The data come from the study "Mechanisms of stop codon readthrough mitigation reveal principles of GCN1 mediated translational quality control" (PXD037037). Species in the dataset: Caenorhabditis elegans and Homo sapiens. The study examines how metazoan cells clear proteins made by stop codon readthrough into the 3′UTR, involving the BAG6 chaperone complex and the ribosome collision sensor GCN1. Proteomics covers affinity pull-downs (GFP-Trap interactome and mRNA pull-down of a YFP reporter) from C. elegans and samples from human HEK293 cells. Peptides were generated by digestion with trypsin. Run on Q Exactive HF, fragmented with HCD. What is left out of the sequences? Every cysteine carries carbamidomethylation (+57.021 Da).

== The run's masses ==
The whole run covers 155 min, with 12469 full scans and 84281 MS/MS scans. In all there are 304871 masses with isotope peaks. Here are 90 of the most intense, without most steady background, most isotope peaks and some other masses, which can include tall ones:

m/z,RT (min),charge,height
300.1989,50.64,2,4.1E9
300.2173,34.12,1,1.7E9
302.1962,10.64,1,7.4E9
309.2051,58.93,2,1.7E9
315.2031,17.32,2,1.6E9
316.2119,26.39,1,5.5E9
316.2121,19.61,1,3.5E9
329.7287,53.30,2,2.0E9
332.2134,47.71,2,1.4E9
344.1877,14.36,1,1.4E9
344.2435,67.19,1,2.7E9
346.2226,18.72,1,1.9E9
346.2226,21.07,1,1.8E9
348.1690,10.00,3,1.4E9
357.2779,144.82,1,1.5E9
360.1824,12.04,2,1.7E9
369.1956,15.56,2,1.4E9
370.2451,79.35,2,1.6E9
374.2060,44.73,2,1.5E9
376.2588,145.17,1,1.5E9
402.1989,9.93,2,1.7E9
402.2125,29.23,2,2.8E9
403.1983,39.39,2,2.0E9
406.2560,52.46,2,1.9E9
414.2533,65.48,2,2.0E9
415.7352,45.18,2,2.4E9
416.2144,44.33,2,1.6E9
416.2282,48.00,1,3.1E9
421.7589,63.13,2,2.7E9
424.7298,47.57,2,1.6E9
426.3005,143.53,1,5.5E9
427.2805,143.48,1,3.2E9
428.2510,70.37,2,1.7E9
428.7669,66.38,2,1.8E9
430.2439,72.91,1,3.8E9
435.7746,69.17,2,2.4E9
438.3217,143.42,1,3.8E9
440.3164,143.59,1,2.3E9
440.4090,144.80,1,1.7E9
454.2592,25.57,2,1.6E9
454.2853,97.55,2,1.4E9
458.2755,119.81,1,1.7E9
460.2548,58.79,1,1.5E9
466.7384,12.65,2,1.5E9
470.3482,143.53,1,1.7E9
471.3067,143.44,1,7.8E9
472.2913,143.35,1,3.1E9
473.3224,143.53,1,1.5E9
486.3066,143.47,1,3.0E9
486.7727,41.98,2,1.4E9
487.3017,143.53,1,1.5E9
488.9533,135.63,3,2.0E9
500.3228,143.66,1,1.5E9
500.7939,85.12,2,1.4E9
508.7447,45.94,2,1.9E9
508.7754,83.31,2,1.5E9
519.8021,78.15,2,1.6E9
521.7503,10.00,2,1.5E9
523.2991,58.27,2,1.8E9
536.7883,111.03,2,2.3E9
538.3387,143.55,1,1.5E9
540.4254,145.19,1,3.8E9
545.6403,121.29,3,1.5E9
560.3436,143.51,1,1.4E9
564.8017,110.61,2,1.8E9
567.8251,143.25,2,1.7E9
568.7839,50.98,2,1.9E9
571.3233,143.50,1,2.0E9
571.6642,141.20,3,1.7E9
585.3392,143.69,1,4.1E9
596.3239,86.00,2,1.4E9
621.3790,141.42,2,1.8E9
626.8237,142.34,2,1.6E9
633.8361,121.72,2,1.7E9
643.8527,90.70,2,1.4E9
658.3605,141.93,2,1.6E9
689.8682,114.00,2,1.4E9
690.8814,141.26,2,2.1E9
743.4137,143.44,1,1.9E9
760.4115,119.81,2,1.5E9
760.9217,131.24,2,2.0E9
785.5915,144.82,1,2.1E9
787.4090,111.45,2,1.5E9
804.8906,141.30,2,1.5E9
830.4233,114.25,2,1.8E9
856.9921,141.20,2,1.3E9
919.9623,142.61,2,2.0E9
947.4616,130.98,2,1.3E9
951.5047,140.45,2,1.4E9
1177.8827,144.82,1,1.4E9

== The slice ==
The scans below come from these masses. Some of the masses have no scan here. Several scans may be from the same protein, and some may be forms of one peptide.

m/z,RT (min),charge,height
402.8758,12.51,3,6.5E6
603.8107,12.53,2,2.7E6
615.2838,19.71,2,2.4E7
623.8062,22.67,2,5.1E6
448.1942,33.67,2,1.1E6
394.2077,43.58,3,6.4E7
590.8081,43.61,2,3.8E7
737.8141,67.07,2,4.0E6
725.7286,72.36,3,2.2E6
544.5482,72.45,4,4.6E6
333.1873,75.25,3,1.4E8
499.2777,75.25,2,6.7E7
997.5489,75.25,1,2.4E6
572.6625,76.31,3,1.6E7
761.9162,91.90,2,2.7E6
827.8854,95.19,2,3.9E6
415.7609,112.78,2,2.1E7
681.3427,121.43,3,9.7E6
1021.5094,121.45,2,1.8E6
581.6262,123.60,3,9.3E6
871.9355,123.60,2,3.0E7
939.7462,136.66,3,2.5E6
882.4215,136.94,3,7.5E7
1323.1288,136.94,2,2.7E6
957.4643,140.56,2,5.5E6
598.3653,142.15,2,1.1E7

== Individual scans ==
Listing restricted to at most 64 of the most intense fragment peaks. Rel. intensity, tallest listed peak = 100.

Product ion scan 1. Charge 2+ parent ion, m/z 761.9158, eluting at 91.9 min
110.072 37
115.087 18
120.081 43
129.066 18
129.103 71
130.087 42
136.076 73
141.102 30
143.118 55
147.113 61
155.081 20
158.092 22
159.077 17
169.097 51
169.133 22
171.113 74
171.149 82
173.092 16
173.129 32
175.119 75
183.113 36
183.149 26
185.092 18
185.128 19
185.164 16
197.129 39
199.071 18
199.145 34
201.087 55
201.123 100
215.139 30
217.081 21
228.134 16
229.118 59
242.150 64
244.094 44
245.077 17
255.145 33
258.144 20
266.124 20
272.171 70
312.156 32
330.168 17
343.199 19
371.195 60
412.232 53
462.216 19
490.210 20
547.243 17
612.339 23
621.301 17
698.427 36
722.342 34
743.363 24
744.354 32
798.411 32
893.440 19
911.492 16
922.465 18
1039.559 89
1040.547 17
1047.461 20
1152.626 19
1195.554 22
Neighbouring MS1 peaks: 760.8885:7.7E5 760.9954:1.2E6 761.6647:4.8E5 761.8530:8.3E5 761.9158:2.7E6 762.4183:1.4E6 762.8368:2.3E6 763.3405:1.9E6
Peak identities:
- y1, 147.113
- y3, 412.232
- y7, 798.411
- y10, 1039.559
- y11, 1152.626
- b2, 171.113
- b3, 242.150
- b4, 371.195
- b7, 612.339
- b10, 911.492
- y1-H2O, 129.103
- y1-NH3, 130.087
- y2-NH3, 258.144
- a2, 143.118
- a4, 343.199
- imm H, 110.072
Suggested sequence: GIAEIGAIDATVHQK, probability 0.99

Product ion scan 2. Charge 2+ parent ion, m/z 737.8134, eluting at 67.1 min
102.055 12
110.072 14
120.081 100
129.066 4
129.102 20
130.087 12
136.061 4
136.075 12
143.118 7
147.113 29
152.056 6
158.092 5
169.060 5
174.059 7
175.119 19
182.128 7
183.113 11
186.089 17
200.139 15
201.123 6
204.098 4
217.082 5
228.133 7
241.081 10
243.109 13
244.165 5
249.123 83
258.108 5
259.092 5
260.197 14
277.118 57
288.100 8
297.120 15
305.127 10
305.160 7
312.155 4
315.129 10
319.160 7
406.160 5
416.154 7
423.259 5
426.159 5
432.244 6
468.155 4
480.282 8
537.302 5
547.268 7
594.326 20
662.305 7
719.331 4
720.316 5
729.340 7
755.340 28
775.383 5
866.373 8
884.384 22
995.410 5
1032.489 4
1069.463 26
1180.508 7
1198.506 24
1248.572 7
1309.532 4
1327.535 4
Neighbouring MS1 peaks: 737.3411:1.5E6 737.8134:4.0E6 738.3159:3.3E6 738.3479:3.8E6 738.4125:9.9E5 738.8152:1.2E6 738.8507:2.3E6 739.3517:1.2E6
Peak identities: no assignments
Suggested sequence: not identified

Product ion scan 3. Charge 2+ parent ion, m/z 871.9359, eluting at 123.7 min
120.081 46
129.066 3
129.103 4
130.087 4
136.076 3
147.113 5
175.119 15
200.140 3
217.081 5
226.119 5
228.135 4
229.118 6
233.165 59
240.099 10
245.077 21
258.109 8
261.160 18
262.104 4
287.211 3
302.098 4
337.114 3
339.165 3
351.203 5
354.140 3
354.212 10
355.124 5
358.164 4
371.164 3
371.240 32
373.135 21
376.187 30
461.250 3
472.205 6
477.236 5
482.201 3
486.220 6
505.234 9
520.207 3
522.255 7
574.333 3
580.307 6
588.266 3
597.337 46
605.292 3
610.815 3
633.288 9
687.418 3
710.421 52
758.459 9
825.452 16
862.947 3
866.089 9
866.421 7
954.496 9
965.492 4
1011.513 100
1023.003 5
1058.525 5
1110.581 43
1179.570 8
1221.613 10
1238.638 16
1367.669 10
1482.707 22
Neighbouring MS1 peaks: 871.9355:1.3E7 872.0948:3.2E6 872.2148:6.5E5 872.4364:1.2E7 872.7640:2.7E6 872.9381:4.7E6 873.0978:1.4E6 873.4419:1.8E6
Peak identities:
- y1, 175.119
- y3, 371.240
- y5, 597.337
- y6, 710.421
- y7, 825.452
- y8, 954.496
- y9, 1011.513
- y10, 1110.581
- y11, 1238.638
- y13, 1482.707
- b2, 261.160
- b3, 376.187
- b4, 505.234
- b5, 633.288
- y3-NH3, 354.212
- y5-NH3, 580.307
- y11-NH3, 1221.613
- y11-H2O 2+, 610.815
- a2, 233.165
- a4, 477.236
- a5, 605.292
- internal-QV-CO, 200.140
- internal-DE-CO, 217.081
- internal-QV, 228.135
- internal-LD, 229.118
- internal-EQ-H2O, 240.099
- internal-DE, 245.077
- internal-EQ, 258.109
- internal-GED, 302.098
- internal-DEQ-H2O, 355.124
- internal-LDE, 358.164
- internal-DEQ, 373.135
- internal-DEQV, 472.205
- internal-LDEQ, 486.220
- imm F, 120.081
Suggested sequence: FLDEQVGEDLPEPVR, probability 0.99

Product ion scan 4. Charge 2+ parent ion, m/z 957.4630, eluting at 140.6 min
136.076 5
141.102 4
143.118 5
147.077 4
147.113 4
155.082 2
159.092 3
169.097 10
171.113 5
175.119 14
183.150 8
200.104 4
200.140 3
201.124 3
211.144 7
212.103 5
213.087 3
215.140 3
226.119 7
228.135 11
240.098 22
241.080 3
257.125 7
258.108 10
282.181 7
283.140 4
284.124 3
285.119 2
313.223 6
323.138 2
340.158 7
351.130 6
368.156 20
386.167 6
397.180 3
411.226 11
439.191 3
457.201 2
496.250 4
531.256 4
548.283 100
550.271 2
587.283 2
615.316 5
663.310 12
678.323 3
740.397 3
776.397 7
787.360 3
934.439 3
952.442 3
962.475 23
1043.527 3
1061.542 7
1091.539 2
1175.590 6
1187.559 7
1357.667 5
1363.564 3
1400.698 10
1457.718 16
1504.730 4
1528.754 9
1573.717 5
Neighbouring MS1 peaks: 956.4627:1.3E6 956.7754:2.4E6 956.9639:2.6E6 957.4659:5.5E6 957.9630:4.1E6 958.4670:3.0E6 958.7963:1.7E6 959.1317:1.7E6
Peak identities:
- y1, 175.119
- y4, 548.283
- y5, 663.310
- y6, 776.397
- y7, 962.475
- y8, 1061.542
- y9, 1175.590
- y11, 1400.698
- y12, 1457.718
- y13, 1528.754
- b2, 258.108
- b3, 386.167
- b4, 457.201
- b9, 952.442
- y4-NH3, 531.256
- y8-H2O, 1043.527
- b2-H2O, 240.098
- b2-NH3, 241.080
- b3-H2O, 368.156
- b4-H2O, 439.191
- b9-H2O, 934.439
- internal-GP, 155.082
- internal-QA, 200.104
- internal-DP, 213.087
- internal-PQ, 226.119
- internal-QQ, 257.125
- internal-GPQ, 283.140
- imm W, 159.092
Suggested sequence: EQQAGPQNVWIDPFER, probability 0.99

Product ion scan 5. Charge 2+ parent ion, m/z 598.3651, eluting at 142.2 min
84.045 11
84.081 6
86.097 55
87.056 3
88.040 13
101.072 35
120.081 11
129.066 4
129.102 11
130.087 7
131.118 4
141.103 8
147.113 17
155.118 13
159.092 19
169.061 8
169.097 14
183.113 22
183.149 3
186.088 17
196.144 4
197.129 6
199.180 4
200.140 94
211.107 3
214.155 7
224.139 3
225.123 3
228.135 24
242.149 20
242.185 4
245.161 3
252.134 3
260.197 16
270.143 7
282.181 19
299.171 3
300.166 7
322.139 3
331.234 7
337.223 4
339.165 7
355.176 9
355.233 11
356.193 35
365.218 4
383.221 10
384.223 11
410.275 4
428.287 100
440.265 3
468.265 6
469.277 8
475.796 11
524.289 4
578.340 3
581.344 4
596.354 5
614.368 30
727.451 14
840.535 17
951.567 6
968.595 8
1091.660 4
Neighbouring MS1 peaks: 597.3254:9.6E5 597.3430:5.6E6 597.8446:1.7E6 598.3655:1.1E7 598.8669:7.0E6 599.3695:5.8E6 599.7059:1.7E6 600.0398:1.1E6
Peak identities:
- y1, 147.113
- y2, 260.197
- y3, 331.234
- y4, 428.287
- y5, 614.368
- y6, 727.451
- y7, 840.535
- y8, 968.595
- b2, 228.135
- b3, 356.193
- b4, 469.277
- y1-H2O, 129.102
- y1-NH3, 130.087
- y2-H2O, 242.185
- y4-H2O, 410.275
- y5-NH3 2+, 299.171
- y8-NH3, 951.567
- b2-NH3, 211.107
- b3-NH3, 339.165
- a1, 87.056
- a2, 200.140
- internal-PA-CO, 141.103
- internal-PA, 169.097
- internal-LQ-CO, 214.155
- internal-LQ, 242.149
- internal-PAL, 282.181
- internal-WPA, 355.176
- internal-LQL, 355.233
- imm Q-NH3, 84.045
- imm K-NH3, 84.081
- imm L/I, 86.097
- imm Q, 101.072
- imm W, 159.092
Suggested sequence: NLQLIWPALK, probability 0.99

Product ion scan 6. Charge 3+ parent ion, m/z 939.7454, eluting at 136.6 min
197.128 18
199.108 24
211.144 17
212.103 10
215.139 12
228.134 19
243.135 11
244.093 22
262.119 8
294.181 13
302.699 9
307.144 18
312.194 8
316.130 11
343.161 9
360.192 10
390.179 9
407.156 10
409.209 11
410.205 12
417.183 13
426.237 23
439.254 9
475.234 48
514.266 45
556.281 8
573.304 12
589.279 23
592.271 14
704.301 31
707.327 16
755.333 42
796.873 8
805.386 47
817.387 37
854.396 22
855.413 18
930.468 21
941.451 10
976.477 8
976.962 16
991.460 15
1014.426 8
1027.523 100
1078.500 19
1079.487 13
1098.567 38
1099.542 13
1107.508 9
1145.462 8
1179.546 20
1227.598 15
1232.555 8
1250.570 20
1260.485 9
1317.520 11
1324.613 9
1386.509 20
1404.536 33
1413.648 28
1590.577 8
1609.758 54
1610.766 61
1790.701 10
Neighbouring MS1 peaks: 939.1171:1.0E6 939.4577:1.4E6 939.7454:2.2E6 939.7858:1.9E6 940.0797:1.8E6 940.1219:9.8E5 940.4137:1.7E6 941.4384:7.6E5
Peak identities:
- y2, 307.144
- y4, 475.234
- y5, 589.279
- y6, 704.301
- y7, 817.387
- y8, 930.468
- y9, 1027.523
- y9 2+, 514.266
- y10, 1098.567
- y11, 1227.598
- b8, 1014.426
- b9, 1145.462
- b10, 1260.485
- b11, 1317.520
- b12, 1404.536
- b15, 1790.701
- b12-H2O, 1386.509
- internal-IDN, 343.161
- internal-PLID, 439.254
Suggested sequence: KPQDWDEDMDGSWEAPLIDNPACK, probability 0.99

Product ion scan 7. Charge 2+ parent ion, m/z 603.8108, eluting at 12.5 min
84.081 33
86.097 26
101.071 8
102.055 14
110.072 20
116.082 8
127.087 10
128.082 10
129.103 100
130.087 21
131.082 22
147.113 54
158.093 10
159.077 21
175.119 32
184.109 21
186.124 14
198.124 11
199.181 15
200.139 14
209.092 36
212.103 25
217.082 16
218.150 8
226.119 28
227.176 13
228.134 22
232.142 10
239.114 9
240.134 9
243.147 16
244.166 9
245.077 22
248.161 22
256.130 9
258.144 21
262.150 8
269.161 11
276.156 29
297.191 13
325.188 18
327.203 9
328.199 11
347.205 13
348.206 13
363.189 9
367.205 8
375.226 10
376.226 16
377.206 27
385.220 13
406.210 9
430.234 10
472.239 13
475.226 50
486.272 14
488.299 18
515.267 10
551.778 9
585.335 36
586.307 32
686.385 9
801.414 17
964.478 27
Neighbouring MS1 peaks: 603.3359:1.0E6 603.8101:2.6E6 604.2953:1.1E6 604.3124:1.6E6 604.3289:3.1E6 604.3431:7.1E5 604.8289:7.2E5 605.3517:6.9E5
Peak identities:
- y1, 147.113
- y2, 248.161
- y3, 385.220
- y4, 486.272
- y5, 585.335
- y6, 686.385
- y7, 801.414
- y8, 964.478
- b2, 243.147
- b3, 406.210
- y1-H2O, 129.103
- y1-NH3, 130.087
- y3-H2O, 367.205
- b2-NH3, 226.119
- imm K-NH3, 84.081
- imm H, 110.072
Suggested sequence: NKYDTVTHTK, probability 0.99

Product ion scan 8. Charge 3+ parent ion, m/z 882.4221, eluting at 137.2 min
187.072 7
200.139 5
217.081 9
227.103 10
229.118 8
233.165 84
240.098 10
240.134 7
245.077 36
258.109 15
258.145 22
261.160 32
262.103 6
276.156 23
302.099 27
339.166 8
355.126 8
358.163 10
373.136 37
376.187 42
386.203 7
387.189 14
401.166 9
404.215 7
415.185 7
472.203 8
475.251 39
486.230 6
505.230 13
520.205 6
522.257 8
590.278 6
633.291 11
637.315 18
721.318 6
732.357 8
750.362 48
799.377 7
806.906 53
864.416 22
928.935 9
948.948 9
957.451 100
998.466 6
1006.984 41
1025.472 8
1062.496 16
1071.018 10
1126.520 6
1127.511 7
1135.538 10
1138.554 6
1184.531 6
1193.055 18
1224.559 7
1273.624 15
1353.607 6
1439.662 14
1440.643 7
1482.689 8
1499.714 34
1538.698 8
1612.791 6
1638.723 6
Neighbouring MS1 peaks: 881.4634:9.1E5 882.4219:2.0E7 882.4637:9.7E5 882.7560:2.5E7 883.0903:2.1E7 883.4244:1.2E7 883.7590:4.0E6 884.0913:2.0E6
Compared with scan 3, this peptide measures about 902.39 Da heavier. The peaks in common include scan 3's b2, b3, b4 and b5. Shifted by that mass: scan 3's y3 to 1273.624 (y11 here), y5 to 1499.714 (y13 here), y6 to 1612.791 (y14 here).
Peak identities:
- y2, 276.156
- y3, 404.215
- y4, 475.251
- y5, 590.278
- y6, 721.318
- y11, 1273.624
- y11 2+, 637.315
- y13, 1499.714
- y13 2+, 750.362
- y14, 1612.791
- y14 2+, 806.906
- y15 2+, 864.416
- y16 2+, 928.935
- y17 2+, 957.451
- y18 2+, 1006.984
- y19 2+, 1071.018
- y20 2+, 1135.538
- y21 2+, 1193.055
- b2, 261.160
- b3, 376.187
- b4, 505.230
- b5, 633.291
- b6, 732.357
- y2-H2O, 258.145
- y3-H2O, 386.203
- y3-NH3, 387.189
- y13-NH3, 1482.689
- y18-NH3 2+, 998.466
- y19-NH3 2+, 1062.496
- y20-H2O 2+, 1126.520
- y21-NH3 2+, 1184.531
- a2, 233.165
- internal-GE, 187.072
- internal-DE-CO, 217.081
- internal-PE, 227.103
- internal-LD, 229.118
- internal-EQ-H2O, 240.098
- internal-DE, 245.077
- internal-EQ, 258.109
- internal-GED, 302.099
- internal-DEQ-H2O, 355.126
- internal-LDE, 358.163
- internal-DEQ, 373.136
- internal-VGED, 401.166
- internal-GEDL, 415.185
- internal-DEQV, 472.203
Suggested sequence: FLDEQVGEDLPEPVRAEMDAQEK, probability 0.99

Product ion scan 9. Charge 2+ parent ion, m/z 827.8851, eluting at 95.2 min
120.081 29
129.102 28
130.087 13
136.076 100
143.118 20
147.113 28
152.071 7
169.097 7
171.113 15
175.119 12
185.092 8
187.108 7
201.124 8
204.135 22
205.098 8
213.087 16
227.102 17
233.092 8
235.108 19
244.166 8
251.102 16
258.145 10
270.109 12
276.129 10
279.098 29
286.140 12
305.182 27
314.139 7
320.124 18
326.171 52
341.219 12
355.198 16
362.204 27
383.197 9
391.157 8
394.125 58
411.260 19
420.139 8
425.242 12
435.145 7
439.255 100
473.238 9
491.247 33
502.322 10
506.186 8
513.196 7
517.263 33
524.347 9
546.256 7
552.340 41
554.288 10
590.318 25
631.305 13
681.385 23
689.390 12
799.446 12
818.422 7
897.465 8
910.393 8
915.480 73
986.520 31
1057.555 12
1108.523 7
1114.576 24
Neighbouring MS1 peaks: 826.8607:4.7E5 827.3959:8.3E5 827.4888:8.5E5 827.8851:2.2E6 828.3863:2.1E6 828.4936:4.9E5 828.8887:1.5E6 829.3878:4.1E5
Peak identities:
- y1, 147.113
- y2, 204.135
- y3, 305.182
- y4, 362.204
- y5, 491.247
- y6, 590.318
- y7, 689.390
- y8, 818.422
- y9, 915.480
- y10, 986.520
- y11, 1057.555
- y12, 1114.576
- b2, 279.098
- b3, 394.125
- y1-H2O, 129.102
- y1-NH3, 130.087
- y2-NH3, 187.108
- y5-H2O, 473.238
- y9-H2O, 897.465
- a2, 251.102
- internal-AP, 169.097
- internal-FG, 205.098
- internal-PE, 227.102
- internal-VEG, 286.140
- internal-DFG, 320.124
- internal-PEV, 326.171
- internal-PEVV, 425.242
- imm F, 120.081
- imm Y, 136.076
Suggested sequence: YDDFGAAPEVVEGTGK, probability 0.99

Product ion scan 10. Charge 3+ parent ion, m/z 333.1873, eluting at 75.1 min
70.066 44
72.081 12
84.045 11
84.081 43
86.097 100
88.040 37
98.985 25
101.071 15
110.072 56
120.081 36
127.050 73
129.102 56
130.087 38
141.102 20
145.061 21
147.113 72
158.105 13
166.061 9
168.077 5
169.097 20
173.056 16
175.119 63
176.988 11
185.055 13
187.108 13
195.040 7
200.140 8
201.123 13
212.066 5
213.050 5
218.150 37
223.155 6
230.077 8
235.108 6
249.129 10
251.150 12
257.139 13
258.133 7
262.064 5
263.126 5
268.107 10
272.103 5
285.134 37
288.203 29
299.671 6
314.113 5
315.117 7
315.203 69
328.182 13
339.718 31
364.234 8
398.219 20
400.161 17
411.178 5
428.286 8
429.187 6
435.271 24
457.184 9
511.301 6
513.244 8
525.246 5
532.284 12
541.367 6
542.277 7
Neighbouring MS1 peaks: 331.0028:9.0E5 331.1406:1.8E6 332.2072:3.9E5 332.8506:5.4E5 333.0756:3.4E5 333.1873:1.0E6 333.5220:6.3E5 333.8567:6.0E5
Peak identities:
- y1, 147.113
- y2, 218.150
- y3, 315.203
- y3 2+, 158.105
- y4, 428.286
- y5, 541.367
- y6 2+, 339.718
- b2, 173.056
- b4, 457.184
- y1-H2O, 129.102
- y1-NH3, 130.087
- y2-H2O, 200.140
- y2-NH3, 201.123
- a2, 145.061
- a4, 429.187
- internal-PA-CO, 141.102
- internal-PA, 169.097
- internal-HL-CO, 223.155
- internal-HL, 251.150
- internal-FH-CO, 257.139
- internal-FH, 285.134
- internal-HLL, 364.234
- internal-FHL, 398.219
- internal-DFH, 400.161
- internal-FHLL, 511.301
- internal-DFHL, 513.244
- imm P, 70.066
- imm K-NH3, 84.081
- imm L/I, 86.097
- imm D, 88.040
- imm H, 110.072
- imm F, 120.081
Suggested sequence: GDFHLLPAK, probability 0.99

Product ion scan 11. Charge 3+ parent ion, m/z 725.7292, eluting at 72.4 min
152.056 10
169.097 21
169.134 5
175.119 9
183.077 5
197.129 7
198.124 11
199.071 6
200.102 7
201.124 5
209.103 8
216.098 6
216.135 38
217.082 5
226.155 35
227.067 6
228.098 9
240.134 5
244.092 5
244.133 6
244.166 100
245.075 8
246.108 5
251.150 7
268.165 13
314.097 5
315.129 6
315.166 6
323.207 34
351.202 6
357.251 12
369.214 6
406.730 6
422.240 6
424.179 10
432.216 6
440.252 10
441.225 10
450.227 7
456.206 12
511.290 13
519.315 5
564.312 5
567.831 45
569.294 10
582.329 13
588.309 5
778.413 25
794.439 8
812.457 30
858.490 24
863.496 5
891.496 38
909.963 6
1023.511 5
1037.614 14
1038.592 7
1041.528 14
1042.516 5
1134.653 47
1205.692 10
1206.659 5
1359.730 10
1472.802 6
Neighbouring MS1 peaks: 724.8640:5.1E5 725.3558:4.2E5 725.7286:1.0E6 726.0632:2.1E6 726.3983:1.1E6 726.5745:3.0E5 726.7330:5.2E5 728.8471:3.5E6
Peak identities:
- y2, 244.166
- y3, 357.251
- y8, 812.457
- y8 2+, 406.730
- y10, 1037.614
- y11, 1134.653
- y11 2+, 567.831
- y12, 1205.692
- y18 2+, 858.490
- b2, 245.075
- b9 2+, 450.227
- b11, 1041.528
- b19 2+, 909.963
- y2-H2O, 226.155
- y5-H2O, 511.290
- y8-H2O, 794.439
- b2-H2O, 227.067
- b3-H2O, 314.097
- b9-H2O 2+, 441.225
- b11-H2O, 1023.511
- a2, 217.082
- internal-PA, 169.097
- internal-PV-CO, 169.134
- internal-PV, 197.129
- internal-SK-H2O, 198.124
- internal-VT, 201.124
- internal-SK, 216.135
- internal-AAP, 240.134
- internal-PAV, 268.165
- internal-TAAA, 315.166
- internal-PPK, 323.207
- internal-PAVT, 369.214
- internal-PAVTA, 440.252
- internal-PVSGD, 456.206
- internal-PVSGDI, 569.294
Suggested sequence: EDSKPAVTAAAPPKPVSGDIPK, probability 0.90

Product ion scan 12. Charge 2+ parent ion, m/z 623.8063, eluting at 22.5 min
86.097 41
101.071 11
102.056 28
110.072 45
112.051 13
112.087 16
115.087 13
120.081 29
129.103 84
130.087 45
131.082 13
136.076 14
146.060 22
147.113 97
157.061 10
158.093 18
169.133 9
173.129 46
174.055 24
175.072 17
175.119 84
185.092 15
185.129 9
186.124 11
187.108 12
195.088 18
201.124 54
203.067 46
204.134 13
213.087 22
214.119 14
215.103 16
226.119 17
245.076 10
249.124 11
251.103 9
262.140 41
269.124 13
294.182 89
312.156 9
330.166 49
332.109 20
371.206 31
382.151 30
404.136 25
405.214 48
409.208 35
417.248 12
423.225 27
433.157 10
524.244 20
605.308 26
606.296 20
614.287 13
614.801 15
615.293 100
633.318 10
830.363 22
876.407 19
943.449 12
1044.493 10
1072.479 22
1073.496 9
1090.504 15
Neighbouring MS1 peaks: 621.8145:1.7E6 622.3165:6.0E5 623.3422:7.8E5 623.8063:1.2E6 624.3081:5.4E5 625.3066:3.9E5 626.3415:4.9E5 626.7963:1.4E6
Peak identities:
- y1, 175.119
- y3, 417.248
- y5, 633.318
- y7, 876.407
- y9, 1090.504
- b3, 371.206
- b5, 614.287
- b7, 830.363
- b8, 943.449
- b9, 1072.479
- y1-NH3, 158.093
- y9-NH3, 1073.496
- a9, 1044.493
- precursor-H2O 2+, 614.801
- precursor-NH3 2+, 615.293
- internal-SEL-H2O, 312.156
- internal-SEL, 330.166
- imm L/I, 86.097
- imm E, 102.056
- imm R-NH3, 112.087
Suggested sequence: RVDNESELER, probability 0.99

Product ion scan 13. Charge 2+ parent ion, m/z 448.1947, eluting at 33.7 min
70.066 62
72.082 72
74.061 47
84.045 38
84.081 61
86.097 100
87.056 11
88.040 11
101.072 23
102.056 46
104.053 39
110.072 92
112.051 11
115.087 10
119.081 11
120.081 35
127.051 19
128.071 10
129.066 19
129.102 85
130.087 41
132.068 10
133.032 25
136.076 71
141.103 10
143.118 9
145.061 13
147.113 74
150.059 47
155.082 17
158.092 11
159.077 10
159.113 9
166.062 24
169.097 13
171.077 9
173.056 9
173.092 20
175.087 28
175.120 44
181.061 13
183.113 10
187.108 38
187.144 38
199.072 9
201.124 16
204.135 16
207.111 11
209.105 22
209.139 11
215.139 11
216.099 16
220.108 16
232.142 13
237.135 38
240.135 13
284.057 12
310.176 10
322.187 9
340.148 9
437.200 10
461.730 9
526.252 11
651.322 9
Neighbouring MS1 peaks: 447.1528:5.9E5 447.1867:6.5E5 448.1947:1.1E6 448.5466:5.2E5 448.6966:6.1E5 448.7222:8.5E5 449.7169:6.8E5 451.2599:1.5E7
Peak identities: no assignments
Suggested sequence: unknown

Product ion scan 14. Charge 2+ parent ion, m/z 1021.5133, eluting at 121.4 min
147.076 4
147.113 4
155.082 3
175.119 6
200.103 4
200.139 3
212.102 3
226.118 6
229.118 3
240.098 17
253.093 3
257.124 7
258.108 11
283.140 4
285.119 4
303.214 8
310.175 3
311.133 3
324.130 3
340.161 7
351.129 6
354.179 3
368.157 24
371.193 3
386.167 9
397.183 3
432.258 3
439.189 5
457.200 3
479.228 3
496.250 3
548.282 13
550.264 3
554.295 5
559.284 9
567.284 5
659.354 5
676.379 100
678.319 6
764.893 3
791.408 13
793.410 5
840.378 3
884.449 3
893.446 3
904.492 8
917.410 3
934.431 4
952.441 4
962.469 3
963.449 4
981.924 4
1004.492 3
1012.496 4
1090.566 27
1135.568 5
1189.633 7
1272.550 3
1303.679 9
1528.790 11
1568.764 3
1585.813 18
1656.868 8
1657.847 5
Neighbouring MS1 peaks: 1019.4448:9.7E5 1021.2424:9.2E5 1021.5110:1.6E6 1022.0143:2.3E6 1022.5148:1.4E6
Compared with scan 4, this peptide measures about 128.10 Da heavier. The peaks in common include that scan's b2, b3, b4 and b9. Shifted by that mass: scan 4's y1 to 303.214 (y2 here), y4 to 676.379 (y5 here), y5 to 791.408 (y6 here), y6 to 904.492 (y7 here), y7 to 1090.566 (y8 here).
Peak identities:
- y1, 147.113
- y2, 303.214
- y3, 432.258
- y5, 676.379
- y6, 791.408
- y7, 904.492
- y8, 1090.566
- y9, 1189.633
- y10, 1303.679
- y12, 1528.790
- y12 2+, 764.893
- y13, 1585.813
- y13 2+, 793.410
- b2, 258.108
- b3, 386.167
- b4, 457.200
- b9, 952.441
- y5-NH3, 659.354
- y15-NH3 2+, 884.449
- b2-H2O, 240.098
- b3-H2O, 368.157
- b4-H2O, 439.189
- b9-H2O, 934.431
- precursor-H2O 2+, 1012.496
- internal-GP, 155.082
- internal-QA, 200.103
- internal-PQ, 226.118
- internal-ID, 229.118
- internal-QQ, 257.124
- internal-GPQ, 283.140
- internal-PQN, 340.161
- internal-QAGP, 354.179
- internal-GPQN, 397.183
Suggested sequence: EQQAGPQNVWIDPFERK, probability 0.99

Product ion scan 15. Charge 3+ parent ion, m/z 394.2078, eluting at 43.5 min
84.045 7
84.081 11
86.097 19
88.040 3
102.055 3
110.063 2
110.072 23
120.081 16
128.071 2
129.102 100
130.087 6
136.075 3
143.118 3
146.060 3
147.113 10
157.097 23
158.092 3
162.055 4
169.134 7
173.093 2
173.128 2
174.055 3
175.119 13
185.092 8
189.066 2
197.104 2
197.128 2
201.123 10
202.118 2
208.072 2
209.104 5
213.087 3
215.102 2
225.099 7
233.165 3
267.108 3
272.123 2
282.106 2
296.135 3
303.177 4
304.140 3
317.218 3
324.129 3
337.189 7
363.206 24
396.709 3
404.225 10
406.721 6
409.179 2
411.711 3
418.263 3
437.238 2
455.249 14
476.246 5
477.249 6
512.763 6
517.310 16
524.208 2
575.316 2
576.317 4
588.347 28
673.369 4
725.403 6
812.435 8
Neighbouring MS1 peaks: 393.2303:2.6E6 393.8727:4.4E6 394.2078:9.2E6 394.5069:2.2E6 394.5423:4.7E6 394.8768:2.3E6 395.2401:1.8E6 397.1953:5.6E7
Peak identities:
- y1, 175.119
- y3, 303.177
- y4, 404.225
- y5, 517.310
- y6, 588.347
- y7, 725.403
- y7 2+, 363.206
- y8, 812.435
- y8 2+, 406.721
- y9 2+, 455.249
- y10 2+, 512.763
- b2, 157.097
- b3, 272.123
- y1-NH3, 158.092
- a2, 129.102
- internal-PS, 185.092
- internal-SH-CO, 197.104
- internal-HA, 209.104
- internal-DP, 213.087
- internal-VD, 215.102
- internal-SH, 225.099
- internal-SHA, 296.135
- imm L/I, 86.097
- imm D, 88.040
- imm H, 110.072
Suggested sequence: GVDPSHAITGAR, probability 0.99

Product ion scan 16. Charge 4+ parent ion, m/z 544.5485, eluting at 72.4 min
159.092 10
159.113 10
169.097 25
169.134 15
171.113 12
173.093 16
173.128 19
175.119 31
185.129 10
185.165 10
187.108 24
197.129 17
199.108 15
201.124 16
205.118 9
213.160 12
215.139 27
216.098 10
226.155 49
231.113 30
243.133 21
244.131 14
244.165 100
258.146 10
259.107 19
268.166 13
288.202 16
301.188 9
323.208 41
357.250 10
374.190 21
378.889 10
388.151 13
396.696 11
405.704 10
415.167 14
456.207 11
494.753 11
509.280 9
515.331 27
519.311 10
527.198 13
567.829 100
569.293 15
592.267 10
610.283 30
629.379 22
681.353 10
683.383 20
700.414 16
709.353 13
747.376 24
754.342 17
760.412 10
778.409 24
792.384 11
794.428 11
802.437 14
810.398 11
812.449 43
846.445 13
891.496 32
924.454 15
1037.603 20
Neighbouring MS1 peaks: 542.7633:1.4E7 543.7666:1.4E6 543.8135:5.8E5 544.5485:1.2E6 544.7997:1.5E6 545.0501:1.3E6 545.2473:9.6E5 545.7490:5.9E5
The same neutral mass as scan 11, in a different charge state and at about the same time. Shared peaks include that scan's y2, y3, y8, y10 and y11 2+.
Peak identities:
- y2, 244.165
- y3, 357.250
- y8, 812.449
- y10, 1037.603
- y11 2+, 567.829
- y11 3+, 378.889
- y2-H2O, 226.155
- b6-H2O, 610.283
- b7-H2O, 709.353
- b8-H2O, 810.398
- b8-H2O 2+, 405.704
- internal-TAA, 244.131
- internal-PAV, 268.166
- internal-PPK, 323.208
- internal-PVSGD, 456.207
- internal-PVSGDI, 569.293
Suggested sequence: EDSKPAVTAAAPPKPVSGDIPK, probability 0.60

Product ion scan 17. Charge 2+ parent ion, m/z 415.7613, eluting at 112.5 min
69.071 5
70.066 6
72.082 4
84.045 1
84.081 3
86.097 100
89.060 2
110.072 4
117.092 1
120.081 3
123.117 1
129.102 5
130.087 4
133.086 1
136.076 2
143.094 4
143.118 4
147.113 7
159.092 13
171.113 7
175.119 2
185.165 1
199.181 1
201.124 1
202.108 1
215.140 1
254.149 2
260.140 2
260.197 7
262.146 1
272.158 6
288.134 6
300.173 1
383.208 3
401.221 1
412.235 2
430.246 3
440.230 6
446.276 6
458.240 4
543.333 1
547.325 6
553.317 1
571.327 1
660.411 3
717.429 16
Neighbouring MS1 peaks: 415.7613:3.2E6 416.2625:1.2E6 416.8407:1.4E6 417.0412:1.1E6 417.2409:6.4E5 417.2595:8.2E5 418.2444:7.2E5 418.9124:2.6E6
Peak identities:
- y1, 147.113
- y2, 260.197
- y3, 446.276
- y4, 547.325
- y5, 660.411
- y6, 717.429
- b2, 171.113
- b5, 571.327
- y1-H2O, 129.102
- y1-NH3, 130.087
- b5-H2O, 553.317
- a2, 143.118
- a5, 543.333
- internal-LT, 215.140
- internal-TW-CO, 260.140
- internal-TW, 288.134
- internal-WI, 300.173
- internal-LTW-H2O, 383.208
- internal-LTW, 401.221
- internal-GLTW, 458.240
- imm K-NH3, 84.081
- imm L/I, 86.097
- imm W, 159.092
Suggested sequence: IGLTWIK, probability 0.99

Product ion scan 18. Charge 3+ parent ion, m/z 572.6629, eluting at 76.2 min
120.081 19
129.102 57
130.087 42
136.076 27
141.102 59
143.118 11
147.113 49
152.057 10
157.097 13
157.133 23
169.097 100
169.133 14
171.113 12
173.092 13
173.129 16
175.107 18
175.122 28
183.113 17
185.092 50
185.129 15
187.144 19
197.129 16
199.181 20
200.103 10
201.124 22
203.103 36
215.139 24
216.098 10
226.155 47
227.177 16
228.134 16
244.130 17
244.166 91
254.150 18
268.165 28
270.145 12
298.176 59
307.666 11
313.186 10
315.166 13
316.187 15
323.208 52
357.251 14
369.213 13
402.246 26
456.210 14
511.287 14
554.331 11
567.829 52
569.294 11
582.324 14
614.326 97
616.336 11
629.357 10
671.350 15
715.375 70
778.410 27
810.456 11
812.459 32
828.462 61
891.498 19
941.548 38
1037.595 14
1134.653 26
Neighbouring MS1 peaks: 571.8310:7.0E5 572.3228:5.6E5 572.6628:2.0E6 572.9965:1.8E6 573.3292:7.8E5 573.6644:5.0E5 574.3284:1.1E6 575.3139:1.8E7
Against scan 11, the neutral mass is about 459.20 Da lighter. The peaks in common include scan 11's y2, y3, y8, y10, y11 and y11 2+. Shifted by that mass: scan 11's b11 to 582.324 (b7 here).
Peak identities:
- y1, 147.113
- y2, 244.166
- y3, 357.251
- y6, 616.336
- y8, 812.459
- y10, 1037.595
- y11, 1134.653
- y11 2+, 567.829
- b2, 169.097
- b3, 268.165
- b4, 369.213
- b6, 511.287
- b7, 582.324
- y1-H2O, 129.102
- y1-NH3, 130.087
- y2-H2O, 226.155
- a2, 141.102
- a7, 554.331
- internal-TAA, 244.130
- internal-TAAA, 315.166
- internal-PPK, 323.208
- internal-PVSGD, 456.210
- internal-PVSGDI, 569.294
Suggested sequence: PAVTAAAPPKPVSGDIPK, probability 0.99

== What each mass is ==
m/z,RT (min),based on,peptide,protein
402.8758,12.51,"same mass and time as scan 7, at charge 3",NKYDTVTHTK,pck-2
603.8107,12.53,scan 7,NKYDTVTHTK,pck-2
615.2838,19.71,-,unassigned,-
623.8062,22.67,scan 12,RVDNESELER,Y39B6A.34
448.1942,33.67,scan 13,unassigned,-
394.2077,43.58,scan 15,GVDPSHAITGAR,dlst-1
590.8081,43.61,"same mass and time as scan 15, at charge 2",GVDPSHAITGAR,dlst-1
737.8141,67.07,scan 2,unassigned,-
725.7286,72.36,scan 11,EDSKPAVTAAAPPKPVSGDIPK,dlst-1
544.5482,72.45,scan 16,EDSKPAVTAAAPPKPVSGDIPK (uncertain),"dlst-1, if the peptide is right"
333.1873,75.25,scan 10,GDFHLLPAK,pck-2
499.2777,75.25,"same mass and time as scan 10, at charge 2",GDFHLLPAK,pck-2
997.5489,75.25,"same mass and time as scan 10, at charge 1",GDFHLLPAK,pck-2
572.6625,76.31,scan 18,PAVTAAAPPKPVSGDIPK,dlst-1
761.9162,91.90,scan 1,GIAEIGAIDATVHQK,protein disulfide-isomerase (Q9XTU8)
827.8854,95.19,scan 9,YDDFGAAPEVVEGTGK,protein disulfide-isomerase (Q9XTU8)
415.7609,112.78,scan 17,IGLTWIK,cnx-1
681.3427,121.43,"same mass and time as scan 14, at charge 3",EQQAGPQNVWIDPFERK,Small integral membrane protein 26 (Q7YTK7)
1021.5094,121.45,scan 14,EQQAGPQNVWIDPFERK,Small integral membrane protein 26 (Q7YTK7)
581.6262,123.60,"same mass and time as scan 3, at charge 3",FLDEQVGEDLPEPVR,pck-2
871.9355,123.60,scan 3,FLDEQVGEDLPEPVR,pck-2
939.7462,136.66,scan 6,KPQDWDEDMDGSWEAPLIDNPACK,cnx-1
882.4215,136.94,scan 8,FLDEQVGEDLPEPVRAEMDAQEK,pck-2
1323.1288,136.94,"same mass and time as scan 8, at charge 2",FLDEQVGEDLPEPVRAEMDAQEK,pck-2
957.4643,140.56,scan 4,EQQAGPQNVWIDPFER,Small integral membrane protein 26 (Q7YTK7)
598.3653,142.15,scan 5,NLQLIWPALK,Y39B6A.34

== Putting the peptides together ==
- Scans 1 and 9: 2 peptides of protein disulfide-isomerase (CELE_Y49E10.4, Q9XTU8). These scans cover residues 73-87 and 263-278 of its 436 residues.
- Scans 3, 7, 8 and 10: 4 peptides of Phosphoenolpyruvate carboxykinase [GTP] (pck-2, O02286). These scans cover residues 48-56, 128-137 and 627-649 of its 654 residues.
- Scans 4 and 14: 2 peptides of Small integral membrane protein 26 (CELE_T09A5.15, Q7YTK7). These scans cover residues 76-92 of its 92 residues.
- Scans 5 and 12: 2 peptides of COA8 family protein Y39B6A.34, mitochondrial (Y39B6A.34, Q8MYM9). These scans cover residues 36-45 and 121-130 of its 142 residues.
- Scans 6 and 17: 2 peptides of Calnexin (cnx-1, P34652). These scans cover residues 71-77 and 330-353 of its 619 residues.
- Scans 11, 15 and 18: 3 peptides of Dihydrolipoyllysine-residue succinyltransferase component of 2-oxoglutarate dehydrogenase complex, mitochondrial (dlst-1, O45148). These scans cover residues 169-190 and 221-232 of its 463 residues. Scan 16 may belong here too.